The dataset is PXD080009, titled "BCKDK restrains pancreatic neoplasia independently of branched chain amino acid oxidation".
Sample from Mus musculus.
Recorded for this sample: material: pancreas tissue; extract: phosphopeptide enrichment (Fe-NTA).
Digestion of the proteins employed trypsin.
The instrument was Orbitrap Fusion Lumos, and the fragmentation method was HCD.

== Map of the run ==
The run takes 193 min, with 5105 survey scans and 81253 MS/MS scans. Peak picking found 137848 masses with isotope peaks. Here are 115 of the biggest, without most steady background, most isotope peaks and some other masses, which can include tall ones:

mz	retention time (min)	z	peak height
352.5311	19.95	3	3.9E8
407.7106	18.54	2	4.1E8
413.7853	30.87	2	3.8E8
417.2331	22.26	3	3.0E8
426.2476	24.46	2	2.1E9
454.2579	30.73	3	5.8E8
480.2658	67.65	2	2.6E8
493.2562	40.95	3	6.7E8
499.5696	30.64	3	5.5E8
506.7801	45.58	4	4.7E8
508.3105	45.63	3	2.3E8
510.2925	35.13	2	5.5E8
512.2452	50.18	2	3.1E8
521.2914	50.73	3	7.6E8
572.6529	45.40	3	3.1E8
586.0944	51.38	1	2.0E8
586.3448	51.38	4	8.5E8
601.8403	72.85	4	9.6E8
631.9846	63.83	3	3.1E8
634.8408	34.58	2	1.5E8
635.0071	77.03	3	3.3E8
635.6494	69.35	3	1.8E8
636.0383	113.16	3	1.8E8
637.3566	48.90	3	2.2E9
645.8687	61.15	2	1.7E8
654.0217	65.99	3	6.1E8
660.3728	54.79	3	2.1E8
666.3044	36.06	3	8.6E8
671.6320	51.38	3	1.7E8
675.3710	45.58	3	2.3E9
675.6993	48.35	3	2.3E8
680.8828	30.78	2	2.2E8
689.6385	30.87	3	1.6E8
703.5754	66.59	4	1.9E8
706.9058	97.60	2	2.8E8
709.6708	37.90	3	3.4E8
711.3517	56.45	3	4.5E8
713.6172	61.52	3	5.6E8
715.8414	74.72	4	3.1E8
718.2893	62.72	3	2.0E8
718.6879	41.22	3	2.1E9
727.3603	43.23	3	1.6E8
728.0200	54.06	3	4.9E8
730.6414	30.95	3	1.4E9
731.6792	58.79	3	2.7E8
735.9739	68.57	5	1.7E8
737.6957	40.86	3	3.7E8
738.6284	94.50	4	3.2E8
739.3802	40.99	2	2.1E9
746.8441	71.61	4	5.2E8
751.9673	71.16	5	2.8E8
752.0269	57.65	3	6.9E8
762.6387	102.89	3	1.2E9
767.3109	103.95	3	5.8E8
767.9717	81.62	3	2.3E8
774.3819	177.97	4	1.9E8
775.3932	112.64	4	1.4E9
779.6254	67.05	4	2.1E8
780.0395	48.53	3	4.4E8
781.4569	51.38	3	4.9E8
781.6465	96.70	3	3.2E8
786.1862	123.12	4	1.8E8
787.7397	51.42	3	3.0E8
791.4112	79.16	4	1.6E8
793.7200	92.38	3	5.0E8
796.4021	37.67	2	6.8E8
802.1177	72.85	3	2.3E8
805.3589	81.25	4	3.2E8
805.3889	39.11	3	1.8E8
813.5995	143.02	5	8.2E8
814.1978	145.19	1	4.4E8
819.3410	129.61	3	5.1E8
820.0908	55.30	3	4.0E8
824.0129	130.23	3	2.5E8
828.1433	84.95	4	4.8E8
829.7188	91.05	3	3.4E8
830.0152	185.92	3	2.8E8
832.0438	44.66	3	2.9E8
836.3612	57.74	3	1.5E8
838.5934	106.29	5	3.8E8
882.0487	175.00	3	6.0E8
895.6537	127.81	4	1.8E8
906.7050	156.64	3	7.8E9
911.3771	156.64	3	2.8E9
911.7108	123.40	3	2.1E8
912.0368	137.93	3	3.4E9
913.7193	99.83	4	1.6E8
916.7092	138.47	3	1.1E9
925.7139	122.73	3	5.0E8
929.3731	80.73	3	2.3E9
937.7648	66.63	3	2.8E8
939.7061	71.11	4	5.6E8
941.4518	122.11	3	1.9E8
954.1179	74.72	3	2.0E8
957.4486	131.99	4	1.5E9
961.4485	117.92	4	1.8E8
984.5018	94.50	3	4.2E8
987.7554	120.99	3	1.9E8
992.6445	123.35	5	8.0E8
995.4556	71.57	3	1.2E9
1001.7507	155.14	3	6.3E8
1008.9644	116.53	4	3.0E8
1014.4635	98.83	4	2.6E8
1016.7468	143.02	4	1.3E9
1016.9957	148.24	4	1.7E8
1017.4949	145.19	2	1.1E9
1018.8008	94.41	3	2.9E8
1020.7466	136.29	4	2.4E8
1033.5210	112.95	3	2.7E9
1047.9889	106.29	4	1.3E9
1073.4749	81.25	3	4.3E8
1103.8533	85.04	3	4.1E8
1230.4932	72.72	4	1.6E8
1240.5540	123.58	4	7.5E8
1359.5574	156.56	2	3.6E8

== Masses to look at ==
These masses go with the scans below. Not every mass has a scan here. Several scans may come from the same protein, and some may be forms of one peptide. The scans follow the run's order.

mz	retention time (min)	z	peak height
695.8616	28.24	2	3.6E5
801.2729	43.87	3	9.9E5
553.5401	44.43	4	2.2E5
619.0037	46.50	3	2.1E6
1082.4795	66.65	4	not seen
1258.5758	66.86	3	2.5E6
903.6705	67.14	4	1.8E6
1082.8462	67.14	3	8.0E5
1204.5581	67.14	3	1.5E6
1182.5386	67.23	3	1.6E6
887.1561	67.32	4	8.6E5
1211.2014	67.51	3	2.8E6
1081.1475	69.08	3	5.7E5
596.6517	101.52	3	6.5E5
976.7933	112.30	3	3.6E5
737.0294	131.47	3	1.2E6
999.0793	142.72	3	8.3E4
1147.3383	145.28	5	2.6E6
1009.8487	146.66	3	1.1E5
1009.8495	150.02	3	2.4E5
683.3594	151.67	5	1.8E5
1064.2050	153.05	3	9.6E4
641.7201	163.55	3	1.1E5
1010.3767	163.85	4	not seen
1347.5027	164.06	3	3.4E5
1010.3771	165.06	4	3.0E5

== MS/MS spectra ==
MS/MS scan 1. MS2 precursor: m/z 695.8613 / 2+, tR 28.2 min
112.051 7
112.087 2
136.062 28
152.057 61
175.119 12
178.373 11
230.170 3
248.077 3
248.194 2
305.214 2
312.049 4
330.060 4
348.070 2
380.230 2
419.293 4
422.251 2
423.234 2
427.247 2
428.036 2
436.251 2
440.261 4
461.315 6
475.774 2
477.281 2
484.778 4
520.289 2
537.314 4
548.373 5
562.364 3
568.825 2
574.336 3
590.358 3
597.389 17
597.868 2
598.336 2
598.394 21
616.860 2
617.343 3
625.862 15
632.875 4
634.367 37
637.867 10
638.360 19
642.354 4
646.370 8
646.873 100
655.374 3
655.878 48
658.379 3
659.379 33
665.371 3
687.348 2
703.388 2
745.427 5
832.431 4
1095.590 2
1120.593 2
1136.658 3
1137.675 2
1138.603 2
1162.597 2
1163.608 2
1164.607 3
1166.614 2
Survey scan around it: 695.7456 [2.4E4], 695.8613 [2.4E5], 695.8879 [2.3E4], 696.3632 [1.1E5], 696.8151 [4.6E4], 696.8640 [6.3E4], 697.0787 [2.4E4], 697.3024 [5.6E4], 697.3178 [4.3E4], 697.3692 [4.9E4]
Explained peaks: parent-H3PO4²⁺ (646.873); y6 (634.367); b3-H3PO4 (659.379); y1 (175.119); b1 (461.315); y8-H3PO4 (832.431); y4 (440.261); y5 (537.314); y6-NH3 (617.343); b2 (590.358); a2 (562.364); R-NH3 immonium (112.087); y7-H3PO4 (703.388); tag ion (305.214); b6-H3PO4²⁺ (475.774); y4-NH3 (423.234); b5-H3PO4²⁺ (427.247); parent-NH3²⁺ (687.348); y5-NH3 (520.289); y4-H2O (422.251)
Putative peptide: [TMTpro]-RES[Phospho]PPPPAR
Estimated probability: 0.99
Protein: Serine/threonine-protein kinase PAK 4 (Pak4, Q8BTW9)

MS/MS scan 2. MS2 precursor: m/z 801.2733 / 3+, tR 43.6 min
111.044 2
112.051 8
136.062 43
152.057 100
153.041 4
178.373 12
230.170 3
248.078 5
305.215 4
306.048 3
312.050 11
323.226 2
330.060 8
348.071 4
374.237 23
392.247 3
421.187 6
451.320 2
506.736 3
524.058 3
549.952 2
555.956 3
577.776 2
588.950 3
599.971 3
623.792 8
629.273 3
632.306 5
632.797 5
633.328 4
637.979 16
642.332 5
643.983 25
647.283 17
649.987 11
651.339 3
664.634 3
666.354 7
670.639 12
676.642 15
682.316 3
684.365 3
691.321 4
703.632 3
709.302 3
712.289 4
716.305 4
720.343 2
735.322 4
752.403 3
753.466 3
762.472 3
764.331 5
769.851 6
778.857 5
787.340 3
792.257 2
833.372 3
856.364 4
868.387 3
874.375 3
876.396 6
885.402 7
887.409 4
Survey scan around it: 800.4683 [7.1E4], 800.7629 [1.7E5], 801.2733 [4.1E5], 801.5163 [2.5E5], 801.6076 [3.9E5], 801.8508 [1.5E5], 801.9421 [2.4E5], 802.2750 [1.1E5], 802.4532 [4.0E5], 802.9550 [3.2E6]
Explained peaks: -
Putative peptide: unidentified

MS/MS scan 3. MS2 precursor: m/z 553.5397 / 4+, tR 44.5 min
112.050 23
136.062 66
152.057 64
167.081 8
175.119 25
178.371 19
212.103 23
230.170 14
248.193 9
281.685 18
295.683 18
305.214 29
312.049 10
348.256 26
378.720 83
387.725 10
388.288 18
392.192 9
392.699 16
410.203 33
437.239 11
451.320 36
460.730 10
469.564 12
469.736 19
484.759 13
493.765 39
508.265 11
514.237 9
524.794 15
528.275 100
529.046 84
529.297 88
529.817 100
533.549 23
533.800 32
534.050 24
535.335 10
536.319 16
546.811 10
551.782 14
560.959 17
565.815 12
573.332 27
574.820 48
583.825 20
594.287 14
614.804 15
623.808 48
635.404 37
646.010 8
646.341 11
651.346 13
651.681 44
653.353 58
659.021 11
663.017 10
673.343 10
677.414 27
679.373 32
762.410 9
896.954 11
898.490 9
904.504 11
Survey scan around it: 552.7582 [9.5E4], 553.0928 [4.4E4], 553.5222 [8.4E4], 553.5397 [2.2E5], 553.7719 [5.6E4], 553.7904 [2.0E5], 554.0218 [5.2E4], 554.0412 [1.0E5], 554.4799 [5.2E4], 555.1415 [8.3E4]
Explained peaks: y6²⁺ (529.817); b7-H3PO4²⁺ (528.275); parent-H3PO4⁴⁺ isotope (529.297); parent-H3PO4⁴⁺ (529.046); b4-H2O²⁺ (378.720); b6²⁺ (493.765); y1 (451.320); tag ion (305.214); b2-NH3 (573.332); y3 (677.414); b2²⁺ (295.683); b6-H2O²⁺ (484.759); b9³⁺ (469.564); b4²⁺ (387.725); y11-H3PO4²⁺ (762.410)
Putative peptide: [TMTpro]-REPSPDS[Phospho]PRQPEK[TMTpro]
Estimated probability: 0.65
Other possibilities: [TMTpro]-REPS[Phospho]PDSPRQPEK[TMTpro] (prob. 0.30)
Protein: Centrosomal protein kizuna (Kiz, Q3UXL4)

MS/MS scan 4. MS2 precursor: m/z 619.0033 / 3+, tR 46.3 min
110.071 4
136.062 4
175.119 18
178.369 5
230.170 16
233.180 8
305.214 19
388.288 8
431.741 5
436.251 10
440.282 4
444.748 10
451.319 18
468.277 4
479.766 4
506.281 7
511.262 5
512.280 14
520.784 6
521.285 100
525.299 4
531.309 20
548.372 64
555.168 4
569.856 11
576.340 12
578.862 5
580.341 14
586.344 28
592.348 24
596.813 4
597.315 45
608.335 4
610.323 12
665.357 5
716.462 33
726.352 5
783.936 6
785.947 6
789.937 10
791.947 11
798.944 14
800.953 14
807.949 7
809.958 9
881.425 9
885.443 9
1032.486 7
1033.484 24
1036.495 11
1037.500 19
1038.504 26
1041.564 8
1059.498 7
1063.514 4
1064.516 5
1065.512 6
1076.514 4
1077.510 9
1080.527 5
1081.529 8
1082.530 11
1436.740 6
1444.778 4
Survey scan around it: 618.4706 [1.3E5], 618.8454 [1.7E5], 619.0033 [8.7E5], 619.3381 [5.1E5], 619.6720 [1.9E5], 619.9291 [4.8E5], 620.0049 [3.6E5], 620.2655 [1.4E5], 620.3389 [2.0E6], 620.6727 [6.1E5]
Explained peaks: b7-H3PO4²⁺ (521.285); y2 (548.372); y4 (716.462); parent-H3PO4³⁺ (586.344); b2 (531.309); tag ion (305.214); y1 (451.319); b5²⁺ (436.251); b7-H3PO4 (1041.564); b6²⁺ (479.766)
Putative peptide: [TMTpro]-PEPSRST[Phospho]PAPK[TMTpro]
Estimated probability: 0.95
Protein: H2B.U histone 2 (H2bu2, Q9D2U9)

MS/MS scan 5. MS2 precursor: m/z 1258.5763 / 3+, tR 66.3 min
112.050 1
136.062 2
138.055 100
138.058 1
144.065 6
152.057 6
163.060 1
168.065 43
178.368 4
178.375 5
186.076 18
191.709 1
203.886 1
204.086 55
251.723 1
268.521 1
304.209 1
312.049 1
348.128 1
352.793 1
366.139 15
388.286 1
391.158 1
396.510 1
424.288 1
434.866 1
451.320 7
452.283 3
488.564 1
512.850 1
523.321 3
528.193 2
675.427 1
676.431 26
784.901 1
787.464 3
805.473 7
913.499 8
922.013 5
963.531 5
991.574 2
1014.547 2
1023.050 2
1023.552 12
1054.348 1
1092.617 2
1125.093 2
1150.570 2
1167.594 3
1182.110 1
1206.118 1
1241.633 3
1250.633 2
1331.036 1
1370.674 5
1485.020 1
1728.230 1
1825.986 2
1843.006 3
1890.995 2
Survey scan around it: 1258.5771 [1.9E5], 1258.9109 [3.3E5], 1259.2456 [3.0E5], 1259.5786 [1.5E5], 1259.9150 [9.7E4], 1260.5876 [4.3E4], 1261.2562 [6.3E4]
Explained peaks: oxonium HexNAc fragment (138.055); oxonium HexNAc (204.086); oxonium HexNAc-2H2O (168.065); y3 (676.431); oxonium HexNAc-H2O (186.076); oxonium HexHexNAc (366.139); Y1²⁺ (1023.552); y1 (451.320); y4 (805.473); oxonium HexNAc fragment (144.065); Y0²⁺ (922.013); b1 (452.283); b8 (1167.594); b2 (523.321); y4-H2O (787.464); Y0 (1843.006); oxonium Hex2HexNAc (528.193); y7 (1092.617); Y2²⁺ (1125.093); y6 (991.574); b8-NH3 (1150.570); Y3²⁺ (1206.118); a1 (424.288)
Putative peptide: [TMTpro]-FANNTSVEPQK[TMTpro] carrying about 1931 Da of N-glycan of unsettled composition
Estimated probability: 0.90
Protein: Inactive pancreatic lipase-related protein 1 (Pnliprp1, Q5BKQ4)

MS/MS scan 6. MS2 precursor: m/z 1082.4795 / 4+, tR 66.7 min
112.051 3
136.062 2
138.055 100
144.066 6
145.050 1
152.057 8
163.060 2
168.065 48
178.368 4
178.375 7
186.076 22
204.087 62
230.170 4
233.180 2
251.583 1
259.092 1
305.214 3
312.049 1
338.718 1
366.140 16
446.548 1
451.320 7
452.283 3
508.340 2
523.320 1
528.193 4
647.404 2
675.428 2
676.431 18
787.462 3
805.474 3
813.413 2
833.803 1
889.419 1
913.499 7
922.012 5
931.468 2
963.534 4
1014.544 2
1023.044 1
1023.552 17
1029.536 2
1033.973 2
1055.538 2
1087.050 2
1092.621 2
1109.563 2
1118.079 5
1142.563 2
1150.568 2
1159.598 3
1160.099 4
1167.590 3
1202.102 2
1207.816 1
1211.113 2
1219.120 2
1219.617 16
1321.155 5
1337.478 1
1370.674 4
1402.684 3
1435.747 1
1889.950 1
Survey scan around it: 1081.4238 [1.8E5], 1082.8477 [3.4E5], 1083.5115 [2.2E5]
Explained peaks: oxonium HexNAc fragment (138.055); oxonium HexNAc (204.087); oxonium HexNAc-2H2O (168.065); oxonium HexNAc-H2O (186.076); y3 (676.431); Y1²⁺ (1023.552); oxonium HexHexNAc (366.140); y1 (451.320); oxonium HexNAc fragment (144.066); Y0²⁺ (922.012); oxonium Hex2HexNAc (528.193); tag ion (305.214); b1 (452.283); y4-H2O (787.462); y4 (805.474); b8 (1167.590); y7 (1092.621); b8-NH3 (1150.568); b2 (523.320); y3²⁺ (338.718)
Putative peptide: [TMTpro]-FANNTSVEPQK[TMTpro] carrying about 2483 Da of N-glycan of unsettled composition, taking the precursor as the M+1 isotope peak
Estimated probability: 0.90
Protein: Inactive pancreatic lipase-related protein 1 (Pnliprp1, Q5BKQ4)

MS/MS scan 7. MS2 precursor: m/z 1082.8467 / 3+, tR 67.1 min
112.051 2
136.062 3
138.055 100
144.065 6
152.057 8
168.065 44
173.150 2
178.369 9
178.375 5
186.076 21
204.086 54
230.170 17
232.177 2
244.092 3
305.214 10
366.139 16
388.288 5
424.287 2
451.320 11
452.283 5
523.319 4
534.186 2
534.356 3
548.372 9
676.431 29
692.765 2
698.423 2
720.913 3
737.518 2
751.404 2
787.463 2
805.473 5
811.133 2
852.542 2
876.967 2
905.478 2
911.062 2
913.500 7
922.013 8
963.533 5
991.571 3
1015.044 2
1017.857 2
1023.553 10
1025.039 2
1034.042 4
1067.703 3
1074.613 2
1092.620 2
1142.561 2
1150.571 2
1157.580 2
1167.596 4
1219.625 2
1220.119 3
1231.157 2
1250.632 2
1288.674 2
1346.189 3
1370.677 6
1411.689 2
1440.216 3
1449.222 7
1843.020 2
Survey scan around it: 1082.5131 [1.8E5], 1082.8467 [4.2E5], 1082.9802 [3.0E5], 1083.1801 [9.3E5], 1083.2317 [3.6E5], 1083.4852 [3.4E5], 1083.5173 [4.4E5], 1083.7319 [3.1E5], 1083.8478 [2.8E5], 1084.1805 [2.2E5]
Explained peaks: oxonium HexNAc fragment (138.055); oxonium HexNAc (204.086); oxonium HexNAc-2H2O (168.065); y3 (676.431); oxonium HexNAc-H2O (186.076); oxonium HexHexNAc (366.139); y1 (451.320); tag ion (305.214); Y1²⁺ (1023.553); Y0²⁺ (922.013); oxonium HexNAc fragment (144.065); b1 (452.283); y4 (805.473); b8 (1167.596); b2 (523.319); y6 (991.571); Y0 (1843.020); b8-NH3 (1150.571); a1 (424.287); y7-H2O (1074.613); y4-H2O (787.463); y7 (1092.620); b4 (751.404)
Putative peptide: [TMTpro]-FANNTSVEPQK[TMTpro], glycosylated (about 1404 Da of glycan, composition uncertain)
Estimated probability: 0.90
Protein: Inactive pancreatic lipase-related protein 1 (Pnliprp1, Q5BKQ4)

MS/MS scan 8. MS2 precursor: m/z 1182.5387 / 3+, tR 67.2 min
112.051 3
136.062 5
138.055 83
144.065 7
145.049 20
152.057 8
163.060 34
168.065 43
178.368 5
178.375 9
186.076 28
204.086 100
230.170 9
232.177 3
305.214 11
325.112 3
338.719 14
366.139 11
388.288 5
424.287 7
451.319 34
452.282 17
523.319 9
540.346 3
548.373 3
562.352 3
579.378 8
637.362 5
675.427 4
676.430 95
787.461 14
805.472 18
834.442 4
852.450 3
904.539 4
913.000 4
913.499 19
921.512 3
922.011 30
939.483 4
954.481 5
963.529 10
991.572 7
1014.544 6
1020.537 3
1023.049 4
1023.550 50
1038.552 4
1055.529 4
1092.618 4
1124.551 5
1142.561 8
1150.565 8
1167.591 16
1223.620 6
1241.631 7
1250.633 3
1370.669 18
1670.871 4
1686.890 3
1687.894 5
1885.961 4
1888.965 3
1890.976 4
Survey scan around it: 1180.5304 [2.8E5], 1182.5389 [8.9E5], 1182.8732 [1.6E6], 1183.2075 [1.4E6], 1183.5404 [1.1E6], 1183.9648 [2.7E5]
Explained peaks: oxonium HexNAc (204.086); y3 (676.430); oxonium HexNAc fragment (138.055); Y1²⁺ (1023.550); oxonium HexNAc-2H2O (168.065); y1 (451.319); Y0²⁺ (922.011); oxonium HexNAc-H2O (186.076); y4 (805.472); b1 (452.282); b8 (1167.591); y3²⁺ (338.719); y4-H2O (787.461); tag ion (305.214); oxonium HexHexNAc (366.139); b2 (523.319); y2 (579.378); b8-NH3 (1150.565); y6 (991.572); oxonium HexNAc fragment (144.065); a1 (424.287); b3 (637.362); b5-H2O (834.442); y5 (904.539); b6 (939.483); b7 (1038.552); y7 (1092.618); b5 (852.450); b7-H2O (1020.537); y2-NH3 (562.352)
Putative peptide: [TMTpro]-FANNTSVEPQK[TMTpro] + an N-glycan of composition HexNAc2Hex8 (+1702.581 Da) (site open)
Estimated probability: 0.90
Protein: Inactive pancreatic lipase-related protein 1 (Pnliprp1, Q5BKQ4)

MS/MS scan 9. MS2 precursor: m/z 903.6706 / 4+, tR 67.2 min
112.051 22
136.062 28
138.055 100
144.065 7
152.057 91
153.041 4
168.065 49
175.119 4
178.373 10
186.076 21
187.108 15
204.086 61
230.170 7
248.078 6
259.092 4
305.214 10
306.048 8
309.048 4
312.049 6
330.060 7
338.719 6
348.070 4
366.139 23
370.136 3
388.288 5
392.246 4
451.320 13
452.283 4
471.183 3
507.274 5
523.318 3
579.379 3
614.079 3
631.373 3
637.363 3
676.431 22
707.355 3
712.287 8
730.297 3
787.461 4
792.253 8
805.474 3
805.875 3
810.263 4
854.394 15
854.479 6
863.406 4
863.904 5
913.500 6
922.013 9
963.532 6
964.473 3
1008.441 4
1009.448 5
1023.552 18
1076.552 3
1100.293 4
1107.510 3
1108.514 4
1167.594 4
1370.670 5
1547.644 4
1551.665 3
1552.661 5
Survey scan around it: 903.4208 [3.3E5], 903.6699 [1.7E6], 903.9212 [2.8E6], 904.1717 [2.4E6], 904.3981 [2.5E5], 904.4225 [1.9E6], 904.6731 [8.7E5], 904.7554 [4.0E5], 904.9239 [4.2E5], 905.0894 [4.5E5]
Explained peaks: oxonium HexNAc fragment (138.055); oxonium HexNAc (204.086); oxonium HexNAc-2H2O (168.065); oxonium HexHexNAc (366.139); y3 (676.431); oxonium HexNAc-H2O (186.076); Y1²⁺ (1023.552); internal SV (187.108); y1 (451.320); tag ion (305.214); Y0²⁺ (922.013); oxonium HexNAc fragment (144.065); y3²⁺ (338.719); y4-H2O (787.461); b8 (1167.594); b1 (452.283); y4 (805.474); b3 (637.363); y2 (579.379); b2 (523.318)
Putative peptide: [TMTpro]-FANNTSVEPQK[TMTpro] plus an N-glycan near 1769 Da; its composition is open
Estimated probability: 0.90
Protein: Inactive pancreatic lipase-related protein 1 (Pnliprp1, Q5BKQ4)

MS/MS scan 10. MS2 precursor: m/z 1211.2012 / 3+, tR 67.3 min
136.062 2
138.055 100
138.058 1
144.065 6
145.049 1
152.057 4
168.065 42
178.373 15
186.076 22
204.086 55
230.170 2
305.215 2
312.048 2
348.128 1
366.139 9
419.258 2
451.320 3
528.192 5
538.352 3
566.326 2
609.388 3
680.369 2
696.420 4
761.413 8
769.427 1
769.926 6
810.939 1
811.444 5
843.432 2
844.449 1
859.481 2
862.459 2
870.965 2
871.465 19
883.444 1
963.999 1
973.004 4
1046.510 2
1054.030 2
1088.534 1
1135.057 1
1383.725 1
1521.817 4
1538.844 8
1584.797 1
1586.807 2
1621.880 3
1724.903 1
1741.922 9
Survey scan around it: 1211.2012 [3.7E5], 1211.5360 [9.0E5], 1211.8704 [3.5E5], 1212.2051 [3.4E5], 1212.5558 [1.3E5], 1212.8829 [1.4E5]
Explained peaks: oxonium HexNAc fragment (138.055); oxonium HexNAc (204.086); oxonium HexNAc-2H2O (168.065); oxonium HexNAc-H2O (186.076); Y1²⁺ (871.465); Y1 (1741.922); oxonium HexHexNAc (366.139); Y0 (1538.844); oxonium HexNAc fragment (144.065); Y0²⁺ (769.926); oxonium Hex2HexNAc (528.192); Y2²⁺ (973.004); y4 (696.420); y2 (538.352); y3 (609.388); y1 (451.320); Y3²⁺ (1054.030); b4 (843.432); b1 (419.258); b2 (566.326); tag ion (305.215); y5 (859.481); b3 (680.369); b7 (1088.534); Y4²⁺ (1135.057)
Putative peptide: [TMTpro]-NFNYSASK[TMTpro] carrying about 2093 Da of N-glycan of unsettled composition
Estimated probability: 0.90
Protein: Inactive pancreatic lipase-related protein 1 (Pnliprp1, Q5BKQ4)

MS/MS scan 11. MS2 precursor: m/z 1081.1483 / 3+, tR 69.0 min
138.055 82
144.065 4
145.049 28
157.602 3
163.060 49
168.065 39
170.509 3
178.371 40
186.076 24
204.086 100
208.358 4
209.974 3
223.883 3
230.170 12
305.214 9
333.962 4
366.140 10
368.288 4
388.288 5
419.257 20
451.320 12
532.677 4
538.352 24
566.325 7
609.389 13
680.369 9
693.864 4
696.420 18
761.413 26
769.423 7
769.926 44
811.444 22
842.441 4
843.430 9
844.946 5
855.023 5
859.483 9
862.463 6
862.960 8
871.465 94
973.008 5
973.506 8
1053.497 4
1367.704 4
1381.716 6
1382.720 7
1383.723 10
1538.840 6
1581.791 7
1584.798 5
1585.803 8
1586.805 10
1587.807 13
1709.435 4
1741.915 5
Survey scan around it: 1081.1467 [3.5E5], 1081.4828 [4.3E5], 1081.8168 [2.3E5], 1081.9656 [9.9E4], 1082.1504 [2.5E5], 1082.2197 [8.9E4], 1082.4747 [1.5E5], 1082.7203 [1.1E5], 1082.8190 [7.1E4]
Explained peaks: oxonium HexNAc (204.086); Y1²⁺ (871.465); oxonium HexNAc fragment (138.055); Y0²⁺ (769.926); oxonium HexNAc-2H2O (168.065); oxonium HexNAc-H2O (186.076); y2 (538.352); b1 (419.257); y4 (696.420); y3 (609.389); y1 (451.320); oxonium HexHexNAc (366.140); b3 (680.369); b4 (843.430); y5 (859.483); tag ion (305.214); Y2²⁺ isotope (973.506); b2 (566.325); Y0 (1538.840); Y2²⁺ (973.008); Y1 (1741.915); oxonium HexNAc fragment (144.065)
Putative peptide: [TMTpro]-NFN[Glycan:HexNAc2Hex8]YSASK[TMTpro]
Estimated probability: 0.90
Protein: Inactive pancreatic lipase-related protein 1 (Pnliprp1, Q5BKQ4)

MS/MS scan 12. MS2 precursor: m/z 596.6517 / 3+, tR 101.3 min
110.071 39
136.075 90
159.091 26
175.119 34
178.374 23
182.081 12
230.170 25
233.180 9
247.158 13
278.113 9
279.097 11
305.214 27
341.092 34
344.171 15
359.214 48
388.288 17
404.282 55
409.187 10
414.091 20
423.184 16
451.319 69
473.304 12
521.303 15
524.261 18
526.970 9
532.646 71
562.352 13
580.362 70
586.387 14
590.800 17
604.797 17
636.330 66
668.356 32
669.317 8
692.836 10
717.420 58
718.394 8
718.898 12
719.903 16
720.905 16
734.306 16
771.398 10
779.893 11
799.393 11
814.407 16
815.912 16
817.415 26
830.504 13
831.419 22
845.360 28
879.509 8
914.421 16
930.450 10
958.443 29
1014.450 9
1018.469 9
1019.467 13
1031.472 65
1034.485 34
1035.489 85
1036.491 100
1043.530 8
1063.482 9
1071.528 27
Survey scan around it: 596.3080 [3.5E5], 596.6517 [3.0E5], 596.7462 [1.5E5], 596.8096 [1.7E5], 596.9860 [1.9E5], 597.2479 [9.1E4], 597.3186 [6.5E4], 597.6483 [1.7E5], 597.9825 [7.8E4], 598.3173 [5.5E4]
Explained peaks: -
Putative peptide: no confident match

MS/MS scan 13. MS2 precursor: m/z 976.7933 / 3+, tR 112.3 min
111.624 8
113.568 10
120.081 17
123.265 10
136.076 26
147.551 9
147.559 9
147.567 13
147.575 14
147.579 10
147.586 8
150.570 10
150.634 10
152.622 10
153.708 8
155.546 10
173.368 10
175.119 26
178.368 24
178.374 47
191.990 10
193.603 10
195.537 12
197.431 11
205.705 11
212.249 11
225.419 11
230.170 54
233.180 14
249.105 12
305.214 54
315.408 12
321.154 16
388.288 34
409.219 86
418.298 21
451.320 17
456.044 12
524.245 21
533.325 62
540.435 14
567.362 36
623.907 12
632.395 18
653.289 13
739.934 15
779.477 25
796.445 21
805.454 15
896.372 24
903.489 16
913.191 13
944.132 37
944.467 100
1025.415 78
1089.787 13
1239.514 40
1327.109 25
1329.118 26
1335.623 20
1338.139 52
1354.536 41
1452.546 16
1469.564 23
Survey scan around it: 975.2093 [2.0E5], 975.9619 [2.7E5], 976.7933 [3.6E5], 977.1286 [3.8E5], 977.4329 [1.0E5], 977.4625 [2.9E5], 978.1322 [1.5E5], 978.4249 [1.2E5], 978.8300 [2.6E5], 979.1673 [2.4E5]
Explained peaks: parent-H3PO4³⁺ isotope (944.467); y3 (409.219); y8 (1025.415); b2 (533.325); tag ion (305.214); y11 (1354.536); y10 (1239.514); parent-H3PO4³⁺ (944.132); b5-H3PO4²⁺ (567.362); Y immonium (136.076); y1 (175.119); y7 (896.372); y12 (1469.564); b9-H3PO4²⁺ (796.445); y4 (524.245); b1 (418.298); b3 (632.395); y2-NH3 (321.154); b11-H3PO4²⁺ (903.489); y12-NH3 (1452.546); y5 (653.289); b6-H3PO4²⁺ (623.907)
Putative peptide: [TMTpro]-LDVK[TMTpro]S[Phospho]IDDDVDENEEDAYR
Estimated probability: 0.99
Protein: Sorting nexin-29 (Snx29, Q9D3S3)

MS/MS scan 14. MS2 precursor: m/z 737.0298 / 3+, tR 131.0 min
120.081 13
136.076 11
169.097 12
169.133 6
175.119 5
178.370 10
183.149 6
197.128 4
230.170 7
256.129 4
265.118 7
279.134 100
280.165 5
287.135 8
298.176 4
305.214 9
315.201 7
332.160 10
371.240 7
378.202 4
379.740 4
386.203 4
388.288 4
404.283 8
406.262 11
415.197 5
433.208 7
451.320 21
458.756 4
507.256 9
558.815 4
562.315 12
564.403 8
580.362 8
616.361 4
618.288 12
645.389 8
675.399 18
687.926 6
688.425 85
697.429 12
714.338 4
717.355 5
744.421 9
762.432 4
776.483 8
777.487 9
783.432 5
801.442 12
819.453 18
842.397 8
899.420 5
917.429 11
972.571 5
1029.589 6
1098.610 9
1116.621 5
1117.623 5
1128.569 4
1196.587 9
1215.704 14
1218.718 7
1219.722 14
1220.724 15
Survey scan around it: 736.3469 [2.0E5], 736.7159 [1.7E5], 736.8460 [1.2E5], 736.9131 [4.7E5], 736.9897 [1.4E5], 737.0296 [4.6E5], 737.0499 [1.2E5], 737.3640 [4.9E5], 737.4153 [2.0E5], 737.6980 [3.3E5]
Explained peaks: y2 (279.134); b4-H3PO4 (675.399); b6-H3PO4 (819.453); b3-H3PO4 (562.315); internal PAYTGQ (618.288); Y immonium (136.076); b1 (406.262); b6 (917.429); internal PAY (332.160); tag ion (305.214); b9-H2O (1196.587); internal TGQ (287.135); b5-H2O (842.397); internal PAYT (433.208); b8-H3PO4 (1029.589); b6-H2O (899.420); b9-H3PO4 isotope (1117.623); b9-H3PO4 (1116.621); internal PLS-H2O (280.165); b5-H3PO4 (762.432); internal PLS (298.176); internal SPA (256.129); internal TGQV (386.203); y3 (378.202)
Putative peptide: [TMTpro]-TSS[Phospho]ISGPLSPAYTGQVPY
Estimated probability: 0.60
Other possibilities: [TMTpro]-TS[Phospho]SISGPLSPAYTGQVPY (prob. 0.35); [TMTpro]-TSSIS[Phospho]GPLSPAYTGQVPY (prob. 0.05)
Protein: Isoform 2 of Spectrin beta chain, non-erythrocytic 1 (Sptbn1, Q62261-2)

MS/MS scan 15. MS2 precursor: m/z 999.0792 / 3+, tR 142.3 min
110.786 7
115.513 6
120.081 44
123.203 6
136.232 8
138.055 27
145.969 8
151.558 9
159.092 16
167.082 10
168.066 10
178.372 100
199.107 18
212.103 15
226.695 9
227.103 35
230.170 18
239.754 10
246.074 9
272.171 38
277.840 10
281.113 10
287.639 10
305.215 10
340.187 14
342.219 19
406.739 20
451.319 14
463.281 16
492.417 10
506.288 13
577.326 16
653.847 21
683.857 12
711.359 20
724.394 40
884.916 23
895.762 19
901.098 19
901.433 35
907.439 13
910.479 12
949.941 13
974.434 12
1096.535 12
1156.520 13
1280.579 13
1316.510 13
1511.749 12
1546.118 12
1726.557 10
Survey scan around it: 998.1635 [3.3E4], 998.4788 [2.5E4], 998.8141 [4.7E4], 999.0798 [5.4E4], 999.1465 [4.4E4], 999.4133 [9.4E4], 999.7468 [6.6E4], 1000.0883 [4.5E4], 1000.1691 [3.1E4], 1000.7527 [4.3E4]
Explained peaks: F immonium (120.081); b4 (724.394); y2 (272.171); y7²⁺ (406.739); y6²⁺ (342.219); b3 (577.326); y8²⁺ (463.281); W immonium (159.092); b9-H3PO4 (1280.579); b2 (506.288); b7 (1096.535); b5 (910.479); tag ion (305.215)
Putative peptide: [TMTpro]-SNAFWGES[Phospho]DDS[Phospho]NS[Phospho]EIEAALRPR
Estimated probability: 0.80
Protein: Centrosomal protein kizuna (Kiz, Q3UXL4), if the peptide is right

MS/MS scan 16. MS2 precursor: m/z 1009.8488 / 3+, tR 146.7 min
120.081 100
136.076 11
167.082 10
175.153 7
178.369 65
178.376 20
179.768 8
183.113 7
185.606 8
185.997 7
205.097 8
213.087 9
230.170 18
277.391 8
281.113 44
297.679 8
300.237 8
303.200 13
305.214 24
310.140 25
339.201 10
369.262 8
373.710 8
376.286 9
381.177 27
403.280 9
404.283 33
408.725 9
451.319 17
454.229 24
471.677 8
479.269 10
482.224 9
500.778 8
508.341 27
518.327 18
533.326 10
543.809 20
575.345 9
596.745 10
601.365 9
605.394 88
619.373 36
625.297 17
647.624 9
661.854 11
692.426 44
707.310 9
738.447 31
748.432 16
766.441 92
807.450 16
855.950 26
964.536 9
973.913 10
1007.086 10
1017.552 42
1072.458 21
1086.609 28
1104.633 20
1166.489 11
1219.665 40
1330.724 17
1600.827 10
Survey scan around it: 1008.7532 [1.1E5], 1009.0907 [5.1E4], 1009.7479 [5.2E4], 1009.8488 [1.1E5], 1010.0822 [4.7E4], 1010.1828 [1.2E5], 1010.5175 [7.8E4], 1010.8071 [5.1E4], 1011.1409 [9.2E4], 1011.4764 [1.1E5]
Explained peaks: F immonium (120.081); b4 (766.441); y3 (605.394); y4 (692.426); b8 (1219.665); b3 (619.373); b1 (404.283); a4 (738.447); y2 (508.341); internal PPDA (381.177); y14-H3PO4²⁺ (855.950); internal DPP (310.140); tag ion (305.214); internal PLQD (454.229); b7 (1104.633); y8-H3PO4²⁺ (543.809); b2 (518.327); y1 (451.319); y10-H3PO4 (1330.724); internal PPDAPF (625.297); b4-H2O (748.432); y5 (807.450); y3²⁺ (303.200); internal PLQ (339.201); internal DP (213.087); b3-H2O (601.365); a1 (376.286)
Putative peptide: [TMTpro]-VNTFPLQDPPDAPFPS[Phospho]LDSPGK[TMTpro]
Estimated probability: 0.99
Protein: TRAF family member-associated NF-kappa-B activator (Tank, P70347)

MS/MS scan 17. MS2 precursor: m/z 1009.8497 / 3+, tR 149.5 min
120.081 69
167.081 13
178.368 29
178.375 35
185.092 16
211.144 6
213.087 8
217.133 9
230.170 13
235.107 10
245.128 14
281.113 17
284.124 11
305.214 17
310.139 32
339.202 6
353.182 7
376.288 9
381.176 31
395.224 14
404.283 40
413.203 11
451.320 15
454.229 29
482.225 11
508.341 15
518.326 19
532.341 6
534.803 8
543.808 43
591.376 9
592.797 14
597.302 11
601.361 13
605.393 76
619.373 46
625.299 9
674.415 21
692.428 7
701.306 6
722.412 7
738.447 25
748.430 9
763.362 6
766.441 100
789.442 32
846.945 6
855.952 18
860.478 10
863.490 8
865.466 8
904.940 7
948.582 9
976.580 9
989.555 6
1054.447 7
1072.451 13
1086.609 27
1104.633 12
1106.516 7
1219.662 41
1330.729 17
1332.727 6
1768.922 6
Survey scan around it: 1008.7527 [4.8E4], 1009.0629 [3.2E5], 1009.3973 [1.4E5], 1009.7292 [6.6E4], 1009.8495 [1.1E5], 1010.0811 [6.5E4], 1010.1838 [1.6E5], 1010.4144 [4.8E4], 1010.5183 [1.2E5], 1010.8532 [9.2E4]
Same precursor as scan 16, but 3 min later. A modification may sit on another residue here, which would move the fragments between the two sites. Shared peaks include scan 16's b2, b3, b4, b7, b8, y1, y2 and y3.
Explained peaks: b4 (766.441); y3 (605.393); F immonium (120.081); b3 (619.373); y8-H3PO4²⁺ (543.808); b8 (1219.662); b1 (404.283); y5-H3PO4 (789.442); internal DPP (310.139); internal PPDA (381.176); internal PLQD (454.229); a4 (738.447); y4-H3PO4 (674.415); b2 (518.326); y14-H3PO4²⁺ (855.952); tag ion (305.214); y10-H3PO4 (1330.729); internal PS (185.092); y1 (451.320); y2 (508.341); y5-H3PO4²⁺ (395.224); internal FP (245.128); y8²⁺ (592.797); b3-H2O (601.361); internal PS-H2O (167.081); b7 (1104.633); internal PDA (284.124); internal PSLD (413.203); a1 (376.288); internal FP-CO (217.133); internal PPDAPF (625.299); b6 (976.580); a3 (591.376); a6 (948.582); b4-H2O (748.430); b5 (863.490); internal DP (213.087); y14²⁺ (904.940); y7-H3PO4 (989.555); internal PLQ (339.202); internal PL (211.144)
Putative peptide: [TMTpro]-VNTFPLQDPPDAPFPSLDS[Phospho]PGK[TMTpro]
Estimated probability: 0.95
Protein: TRAF family member-associated NF-kappa-B activator (Tank, P70347)

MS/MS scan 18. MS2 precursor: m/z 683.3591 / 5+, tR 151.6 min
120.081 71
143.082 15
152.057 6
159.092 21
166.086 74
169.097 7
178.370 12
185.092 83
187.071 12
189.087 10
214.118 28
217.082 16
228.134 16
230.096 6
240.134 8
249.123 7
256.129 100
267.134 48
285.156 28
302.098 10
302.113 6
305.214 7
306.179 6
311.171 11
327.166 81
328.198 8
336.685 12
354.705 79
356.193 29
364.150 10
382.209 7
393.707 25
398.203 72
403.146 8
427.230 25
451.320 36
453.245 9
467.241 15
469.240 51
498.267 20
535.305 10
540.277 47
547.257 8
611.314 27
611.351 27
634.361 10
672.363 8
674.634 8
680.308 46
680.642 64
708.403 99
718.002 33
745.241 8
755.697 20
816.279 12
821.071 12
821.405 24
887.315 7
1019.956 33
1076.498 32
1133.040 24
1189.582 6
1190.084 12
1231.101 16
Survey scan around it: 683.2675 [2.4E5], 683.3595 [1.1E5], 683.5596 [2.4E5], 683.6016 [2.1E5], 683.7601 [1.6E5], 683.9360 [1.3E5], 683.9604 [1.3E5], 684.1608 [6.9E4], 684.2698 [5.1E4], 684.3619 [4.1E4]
Explained peaks: y3 (708.403); y3²⁺ (354.705); F immonium (120.081); b14³⁺ isotope (680.642); b14³⁺ (680.308); y1 (451.320); b15³⁺ (718.002); b14²⁺ (1019.956); b15²⁺ (1076.498); y2 (611.351); b4²⁺ (393.707); b16²⁺ (1133.040); b16³⁺ (755.697); b18-H2O²⁺ (1231.101); b5²⁺ (467.241); b3²⁺ (336.685); b17²⁺ isotope (1190.084); b2 (535.305); b3 (672.363); b6²⁺ (547.257); tag ion (305.214); y2²⁺ (306.179); b17²⁺ (1189.582)
Putative peptide: [TMTpro]-TEHNFC[Carbamidomethyl]SEETVREDILLTLLPC[Carbamidomethyl]K[TMTpro]
Estimated probability: 0.99
Protein: Inactive pancreatic lipase-related protein 1 (Pnliprp1, Q5BKQ4)

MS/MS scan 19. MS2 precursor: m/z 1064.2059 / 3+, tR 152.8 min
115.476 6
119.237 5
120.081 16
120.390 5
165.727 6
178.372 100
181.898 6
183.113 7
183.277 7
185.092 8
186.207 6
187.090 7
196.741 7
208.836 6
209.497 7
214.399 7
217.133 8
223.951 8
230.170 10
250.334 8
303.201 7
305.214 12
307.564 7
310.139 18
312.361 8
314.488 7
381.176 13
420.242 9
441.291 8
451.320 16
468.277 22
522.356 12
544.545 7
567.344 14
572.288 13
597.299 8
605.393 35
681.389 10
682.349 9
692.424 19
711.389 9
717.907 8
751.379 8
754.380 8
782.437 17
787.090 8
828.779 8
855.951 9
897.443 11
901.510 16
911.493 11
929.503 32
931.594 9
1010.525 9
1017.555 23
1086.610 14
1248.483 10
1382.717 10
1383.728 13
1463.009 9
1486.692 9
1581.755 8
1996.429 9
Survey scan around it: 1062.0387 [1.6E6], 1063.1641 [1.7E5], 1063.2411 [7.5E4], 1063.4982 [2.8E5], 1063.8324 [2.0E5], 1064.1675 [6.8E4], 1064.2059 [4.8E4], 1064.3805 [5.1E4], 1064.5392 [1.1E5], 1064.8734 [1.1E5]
Relative to scan 17, the neutral mass is about 163.07 Da heavier. Recurring here: that scan's y1 and y3. Shifted by that mass: that scan's b1 to 567.344 (b2 here), b2 to 681.389 (b3 here), b3 to 782.437 (b4 here), b4 to 929.503 (b5 here), b8 to 1382.717 (b9 here).
Explained peaks: y3 (605.393); b5 (929.503); b1 (468.277); y4 (692.424); internal DPP (310.139); b4 (782.437); a5 (901.510); F immonium (120.081); y1 (451.320); y8-H3PO4 (1086.610); b2 (567.344); b9 isotope (1383.728); internal PPDA (381.176); tag ion (305.214); b5-H2O (911.493); b9 (1382.717); b3 (681.389); y14-H3PO4²⁺ (855.951); y3²⁺ (303.201)
Putative peptide: [TMTpro]-YVNTFPLQDPPDAPFPS[Phospho]LDSPGK[TMTpro]
Estimated probability: 0.80
Other possibilities: [TMTpro]-YVNTFPLQDPPDAPFPSLDS[Phospho]PGK[TMTpro] (prob. 0.10)
Protein: TRAF family member-associated NF-kappa-B activator (Tank, P70347)

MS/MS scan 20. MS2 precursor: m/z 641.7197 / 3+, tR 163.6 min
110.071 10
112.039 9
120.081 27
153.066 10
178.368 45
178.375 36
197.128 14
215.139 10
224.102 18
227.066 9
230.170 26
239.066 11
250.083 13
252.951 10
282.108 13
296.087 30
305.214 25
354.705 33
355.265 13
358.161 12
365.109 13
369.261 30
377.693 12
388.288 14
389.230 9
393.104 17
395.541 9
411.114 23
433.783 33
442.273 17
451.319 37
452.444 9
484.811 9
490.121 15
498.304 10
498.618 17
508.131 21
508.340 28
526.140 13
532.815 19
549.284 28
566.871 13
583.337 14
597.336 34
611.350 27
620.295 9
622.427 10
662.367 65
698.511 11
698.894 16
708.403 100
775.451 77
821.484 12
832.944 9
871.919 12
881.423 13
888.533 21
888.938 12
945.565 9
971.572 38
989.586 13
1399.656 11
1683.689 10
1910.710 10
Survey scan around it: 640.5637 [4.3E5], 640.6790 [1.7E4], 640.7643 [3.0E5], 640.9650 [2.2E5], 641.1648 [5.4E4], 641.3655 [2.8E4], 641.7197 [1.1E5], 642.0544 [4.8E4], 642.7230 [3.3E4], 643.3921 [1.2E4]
Compared with scan 18, this peptide measures about 1489.62 Da lighter. Recurring here: scan 18's y1, y2, y3 and y3²⁺.
Explained peaks: y3 (708.403); b4 (775.451); b3 (662.367); b6-H2O (971.572); y1 (451.319); y3²⁺ (354.705); b2 (549.284); y2 (611.350); tag ion (305.214); b5 (888.533); b6 (989.586); y4 (821.484)
Putative peptide: [TMTpro]-EDILLTLLPC[Carbamidomethyl]K[TMTpro]
Estimated probability: 0.99
Protein: Inactive pancreatic lipase-related protein 1 (Pnliprp1, Q5BKQ4)

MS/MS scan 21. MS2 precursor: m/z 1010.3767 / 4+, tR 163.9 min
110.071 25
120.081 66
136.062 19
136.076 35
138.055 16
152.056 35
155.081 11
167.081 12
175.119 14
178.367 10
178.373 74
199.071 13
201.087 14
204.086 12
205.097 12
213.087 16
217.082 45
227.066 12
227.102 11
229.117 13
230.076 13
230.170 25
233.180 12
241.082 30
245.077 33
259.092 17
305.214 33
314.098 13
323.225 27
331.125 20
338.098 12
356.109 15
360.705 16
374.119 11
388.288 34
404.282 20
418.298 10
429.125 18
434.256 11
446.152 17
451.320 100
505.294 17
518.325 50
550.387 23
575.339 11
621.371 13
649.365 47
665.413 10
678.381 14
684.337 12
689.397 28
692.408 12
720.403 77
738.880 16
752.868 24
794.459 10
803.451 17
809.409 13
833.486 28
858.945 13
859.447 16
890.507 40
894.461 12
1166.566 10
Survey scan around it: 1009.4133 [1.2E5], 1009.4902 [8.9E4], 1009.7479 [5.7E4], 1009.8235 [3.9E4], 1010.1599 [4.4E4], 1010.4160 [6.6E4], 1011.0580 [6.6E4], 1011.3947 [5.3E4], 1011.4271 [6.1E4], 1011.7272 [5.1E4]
Explained peaks: b4 (720.403); F immonium (120.081); b2 (518.325); b3 (649.365); y2-H3PO4 (217.082); b6 (890.507); tag ion (305.214); b5 (833.486); H immonium (110.071); b1 (404.282); y3-H3PO4 (331.125); y4-H3PO4 (446.152); a3 (621.371); a4 (692.408)
Putative peptide: [TMTpro]-VNMALGFS[Phospho]DFDLSEGDDDDHDGDDAENDVDNS[Phospho]E
Estimated probability: 0.65
Other possibilities: [TMTpro]-VNMALGFSDFDLS[Phospho]EGDDDDHDGDDAENDVDNS[Phospho]E (prob. 0.25)
Protein: Isoform ZAKbeta of Mitogen-activated protein kinase kinase kinase 20 (Map3k20, Q9ESL4-2)

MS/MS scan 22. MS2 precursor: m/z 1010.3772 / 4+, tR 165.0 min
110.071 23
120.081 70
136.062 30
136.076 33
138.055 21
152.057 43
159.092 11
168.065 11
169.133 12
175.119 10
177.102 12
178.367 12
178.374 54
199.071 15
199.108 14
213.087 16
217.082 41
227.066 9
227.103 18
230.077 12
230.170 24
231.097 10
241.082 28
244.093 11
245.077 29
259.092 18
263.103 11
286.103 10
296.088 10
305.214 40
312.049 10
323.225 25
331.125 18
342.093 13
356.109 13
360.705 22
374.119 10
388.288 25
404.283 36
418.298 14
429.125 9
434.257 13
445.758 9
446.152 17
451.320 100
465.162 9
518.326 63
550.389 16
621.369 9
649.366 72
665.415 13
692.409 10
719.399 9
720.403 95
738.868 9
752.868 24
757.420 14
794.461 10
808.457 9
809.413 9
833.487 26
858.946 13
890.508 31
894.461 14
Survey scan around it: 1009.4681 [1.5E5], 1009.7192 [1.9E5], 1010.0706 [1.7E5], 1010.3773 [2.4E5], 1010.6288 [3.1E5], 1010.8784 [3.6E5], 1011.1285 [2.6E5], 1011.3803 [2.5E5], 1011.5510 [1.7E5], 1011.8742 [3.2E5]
Explained peaks: b4 (720.403); b3 (649.366); F immonium (120.081); b2 (518.326); y2-H3PO4 (217.082); tag ion (305.214); b1 (404.283); b6 (890.508); b5 (833.487); H immonium (110.071); y3-H3PO4 (331.125); y4-H3PO4 (446.152); a4 (692.409); a3 (621.369)
Putative peptide: [TMTpro]-VNMALGFS[Phospho]DFDLSEGDDDDHDGDDAENDVDNS[Phospho]E
Estimated probability: 0.65
Other possibilities: [TMTpro]-VNMALGFSDFDLS[Phospho]EGDDDDHDGDDAENDVDNS[Phospho]E (prob. 0.25)
Protein: Isoform ZAKbeta of Mitogen-activated protein kinase kinase kinase 20 (Map3k20, Q9ESL4-2)

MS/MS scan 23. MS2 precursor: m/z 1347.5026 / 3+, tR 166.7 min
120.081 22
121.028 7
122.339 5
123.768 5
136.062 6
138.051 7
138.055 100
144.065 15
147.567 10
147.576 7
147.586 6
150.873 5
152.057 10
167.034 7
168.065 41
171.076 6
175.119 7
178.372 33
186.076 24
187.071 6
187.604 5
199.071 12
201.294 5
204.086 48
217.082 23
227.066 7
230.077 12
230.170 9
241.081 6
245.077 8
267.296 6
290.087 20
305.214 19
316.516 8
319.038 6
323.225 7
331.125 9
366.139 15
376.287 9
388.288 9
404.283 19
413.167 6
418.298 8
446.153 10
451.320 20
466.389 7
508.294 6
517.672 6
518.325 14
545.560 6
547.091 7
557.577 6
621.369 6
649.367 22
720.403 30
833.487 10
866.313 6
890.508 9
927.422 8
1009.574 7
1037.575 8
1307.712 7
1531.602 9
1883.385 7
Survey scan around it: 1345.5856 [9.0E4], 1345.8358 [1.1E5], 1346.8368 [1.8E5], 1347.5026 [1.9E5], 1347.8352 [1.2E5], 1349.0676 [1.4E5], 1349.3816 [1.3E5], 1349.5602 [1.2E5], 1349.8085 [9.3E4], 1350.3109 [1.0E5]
Explained peaks: b4 (720.403); y2-H3PO4 (217.082); F immonium (120.081); b3 (649.367); b1 (404.283); tag ion (305.214); b2 (518.325); y4-H3PO4 (446.153); b5 (833.487); b6 (890.508); a1 (376.287); y3-H3PO4 (331.125); b7 (1037.575); a3 (621.369)
Putative peptide: [TMTpro]-VNMALGFS[Phospho]DFDLSEGDDDDHDGDDAENDVDNS[Phospho]E via the M+2 peak
Estimated probability: 0.55
Other possibilities: [TMTpro]-VNMALGFSDFDLS[Phospho]EGDDDDHDGDDAENDVDNS[Phospho]E via the M+2 peak (prob. 0.25); [TMTpro]-VNMALGFS[Phospho]DFDLS[Phospho]EGDDDDHDGDDAENDVDNSE via the M+2 peak (prob. 0.05)
Protein: Isoform ZAKbeta of Mitogen-activated protein kinase kinase kinase 20 (Map3k20, Q9ESL4-2)

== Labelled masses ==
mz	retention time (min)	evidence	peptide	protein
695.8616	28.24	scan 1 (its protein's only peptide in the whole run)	[TMTpro]-RES[Phospho]PPPPAR	Pak4 (rests on one peptide)
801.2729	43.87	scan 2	unassigned	-
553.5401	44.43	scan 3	[TMTpro]-REPSPDS[Phospho]PRQPEK[TMTpro] (site uncertain)	Kiz
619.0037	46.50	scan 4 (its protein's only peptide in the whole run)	[TMTpro]-PEPSRST[Phospho]PAPK[TMTpro]	H2bu2 (rests on one peptide)
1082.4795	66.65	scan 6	[TMTpro]-FANNTSVEPQK[TMTpro] carrying about 2483 Da of N-glycan of unsettled composition, taking the precursor as the M+1 isotope peak	Pnliprp1
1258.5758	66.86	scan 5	[TMTpro]-FANNTSVEPQK[TMTpro] with an N-glycan of about 1931 Da, composition not settled	Pnliprp1
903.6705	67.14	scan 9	[TMTpro]-FANNTSVEPQK[TMTpro] plus an N-glycan near 1769 Da; its composition is open	Pnliprp1
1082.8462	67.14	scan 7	[TMTpro]-FANNTSVEPQK[TMTpro] with an N-glycan of about 1404 Da, composition not settled	Pnliprp1
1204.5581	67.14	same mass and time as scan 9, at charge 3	[TMTpro]-FANNTSVEPQK[TMTpro], glycosylated (about 1769 Da of glycan, composition uncertain)	Pnliprp1
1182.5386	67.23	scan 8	[TMTpro]-FANNTSVEPQK[TMTpro] with an N-glycan of composition HexNAc2Hex8 (+1702.581 Da); the site is not settled	Pnliprp1
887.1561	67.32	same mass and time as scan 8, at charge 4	[TMTpro]-FANNTSVEPQK[TMTpro] + an N-glycan of composition HexNAc2Hex8 (+1702.581 Da) (site open)	Pnliprp1
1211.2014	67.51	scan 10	[TMTpro]-NFNYSASK[TMTpro], glycosylated (about 2093 Da of glycan, composition uncertain)	Pnliprp1
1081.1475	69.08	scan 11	[TMTpro]-NFN[Glycan:HexNAc2Hex8]YSASK[TMTpro]	Pnliprp1
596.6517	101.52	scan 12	unassigned	-
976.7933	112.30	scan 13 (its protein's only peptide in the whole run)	[TMTpro]-LDVK[TMTpro]S[Phospho]IDDDVDENEEDAYR	Snx29 (rests on one peptide)
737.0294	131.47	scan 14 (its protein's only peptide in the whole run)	[TMTpro]-TSS[Phospho]ISGPLSPAYTGQVPY (site uncertain)	Sptbn1 (rests on one peptide)
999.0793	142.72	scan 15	[TMTpro]-SNAFWGES[Phospho]DDS[Phospho]NS[Phospho]EIEAALRPR (uncertain)	Kiz, if the peptide is right
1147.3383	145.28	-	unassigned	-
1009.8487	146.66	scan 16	[TMTpro]-VNTFPLQDPPDAPFPS[Phospho]LDSPGK[TMTpro]	Tank
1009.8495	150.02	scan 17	[TMTpro]-VNTFPLQDPPDAPFPSLDS[Phospho]PGK[TMTpro]	Tank
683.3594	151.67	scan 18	[TMTpro]-TEHNFC[Carbamidomethyl]SEETVREDILLTLLPC[Carbamidomethyl]K[TMTpro]	Pnliprp1
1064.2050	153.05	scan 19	[TMTpro]-YVNTFPLQDPPDAPFPS[Phospho]LDSPGK[TMTpro] (site uncertain)	Tank
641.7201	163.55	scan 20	[TMTpro]-EDILLTLLPC[Carbamidomethyl]K[TMTpro]	Pnliprp1
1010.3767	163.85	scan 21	[TMTpro]-VNMALGFS[Phospho]DFDLSEGDDDDHDGDDAENDVDNS[Phospho]E (site uncertain)	Map3k20
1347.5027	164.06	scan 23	[TMTpro]-VNMALGFS[Phospho]DFDLSEGDDDDHDGDDAENDVDNS[Phospho]E via the M+2 peak (site uncertain)	Map3k20
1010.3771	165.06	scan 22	[TMTpro]-VNMALGFS[Phospho]DFDLSEGDDDDHDGDDAENDVDNS[Phospho]E (site uncertain)	Map3k20

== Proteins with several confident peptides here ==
- Scans 5, 6, 7, 8, 9, 10, 11, 18 and 20: 4 peptides of Inactive pancreatic lipase-related protein 1 (Pnliprp1, Q5BKQ4). These scans cover residues 157-164, 332-342 and 446-468 of its 473 residues.
- Scans 16, 17 and 19: 2 peptides of TRAF family member-associated NF-kappa-B activator (Tank, P70347). These scans cover residues 361-383 of its 448 residues.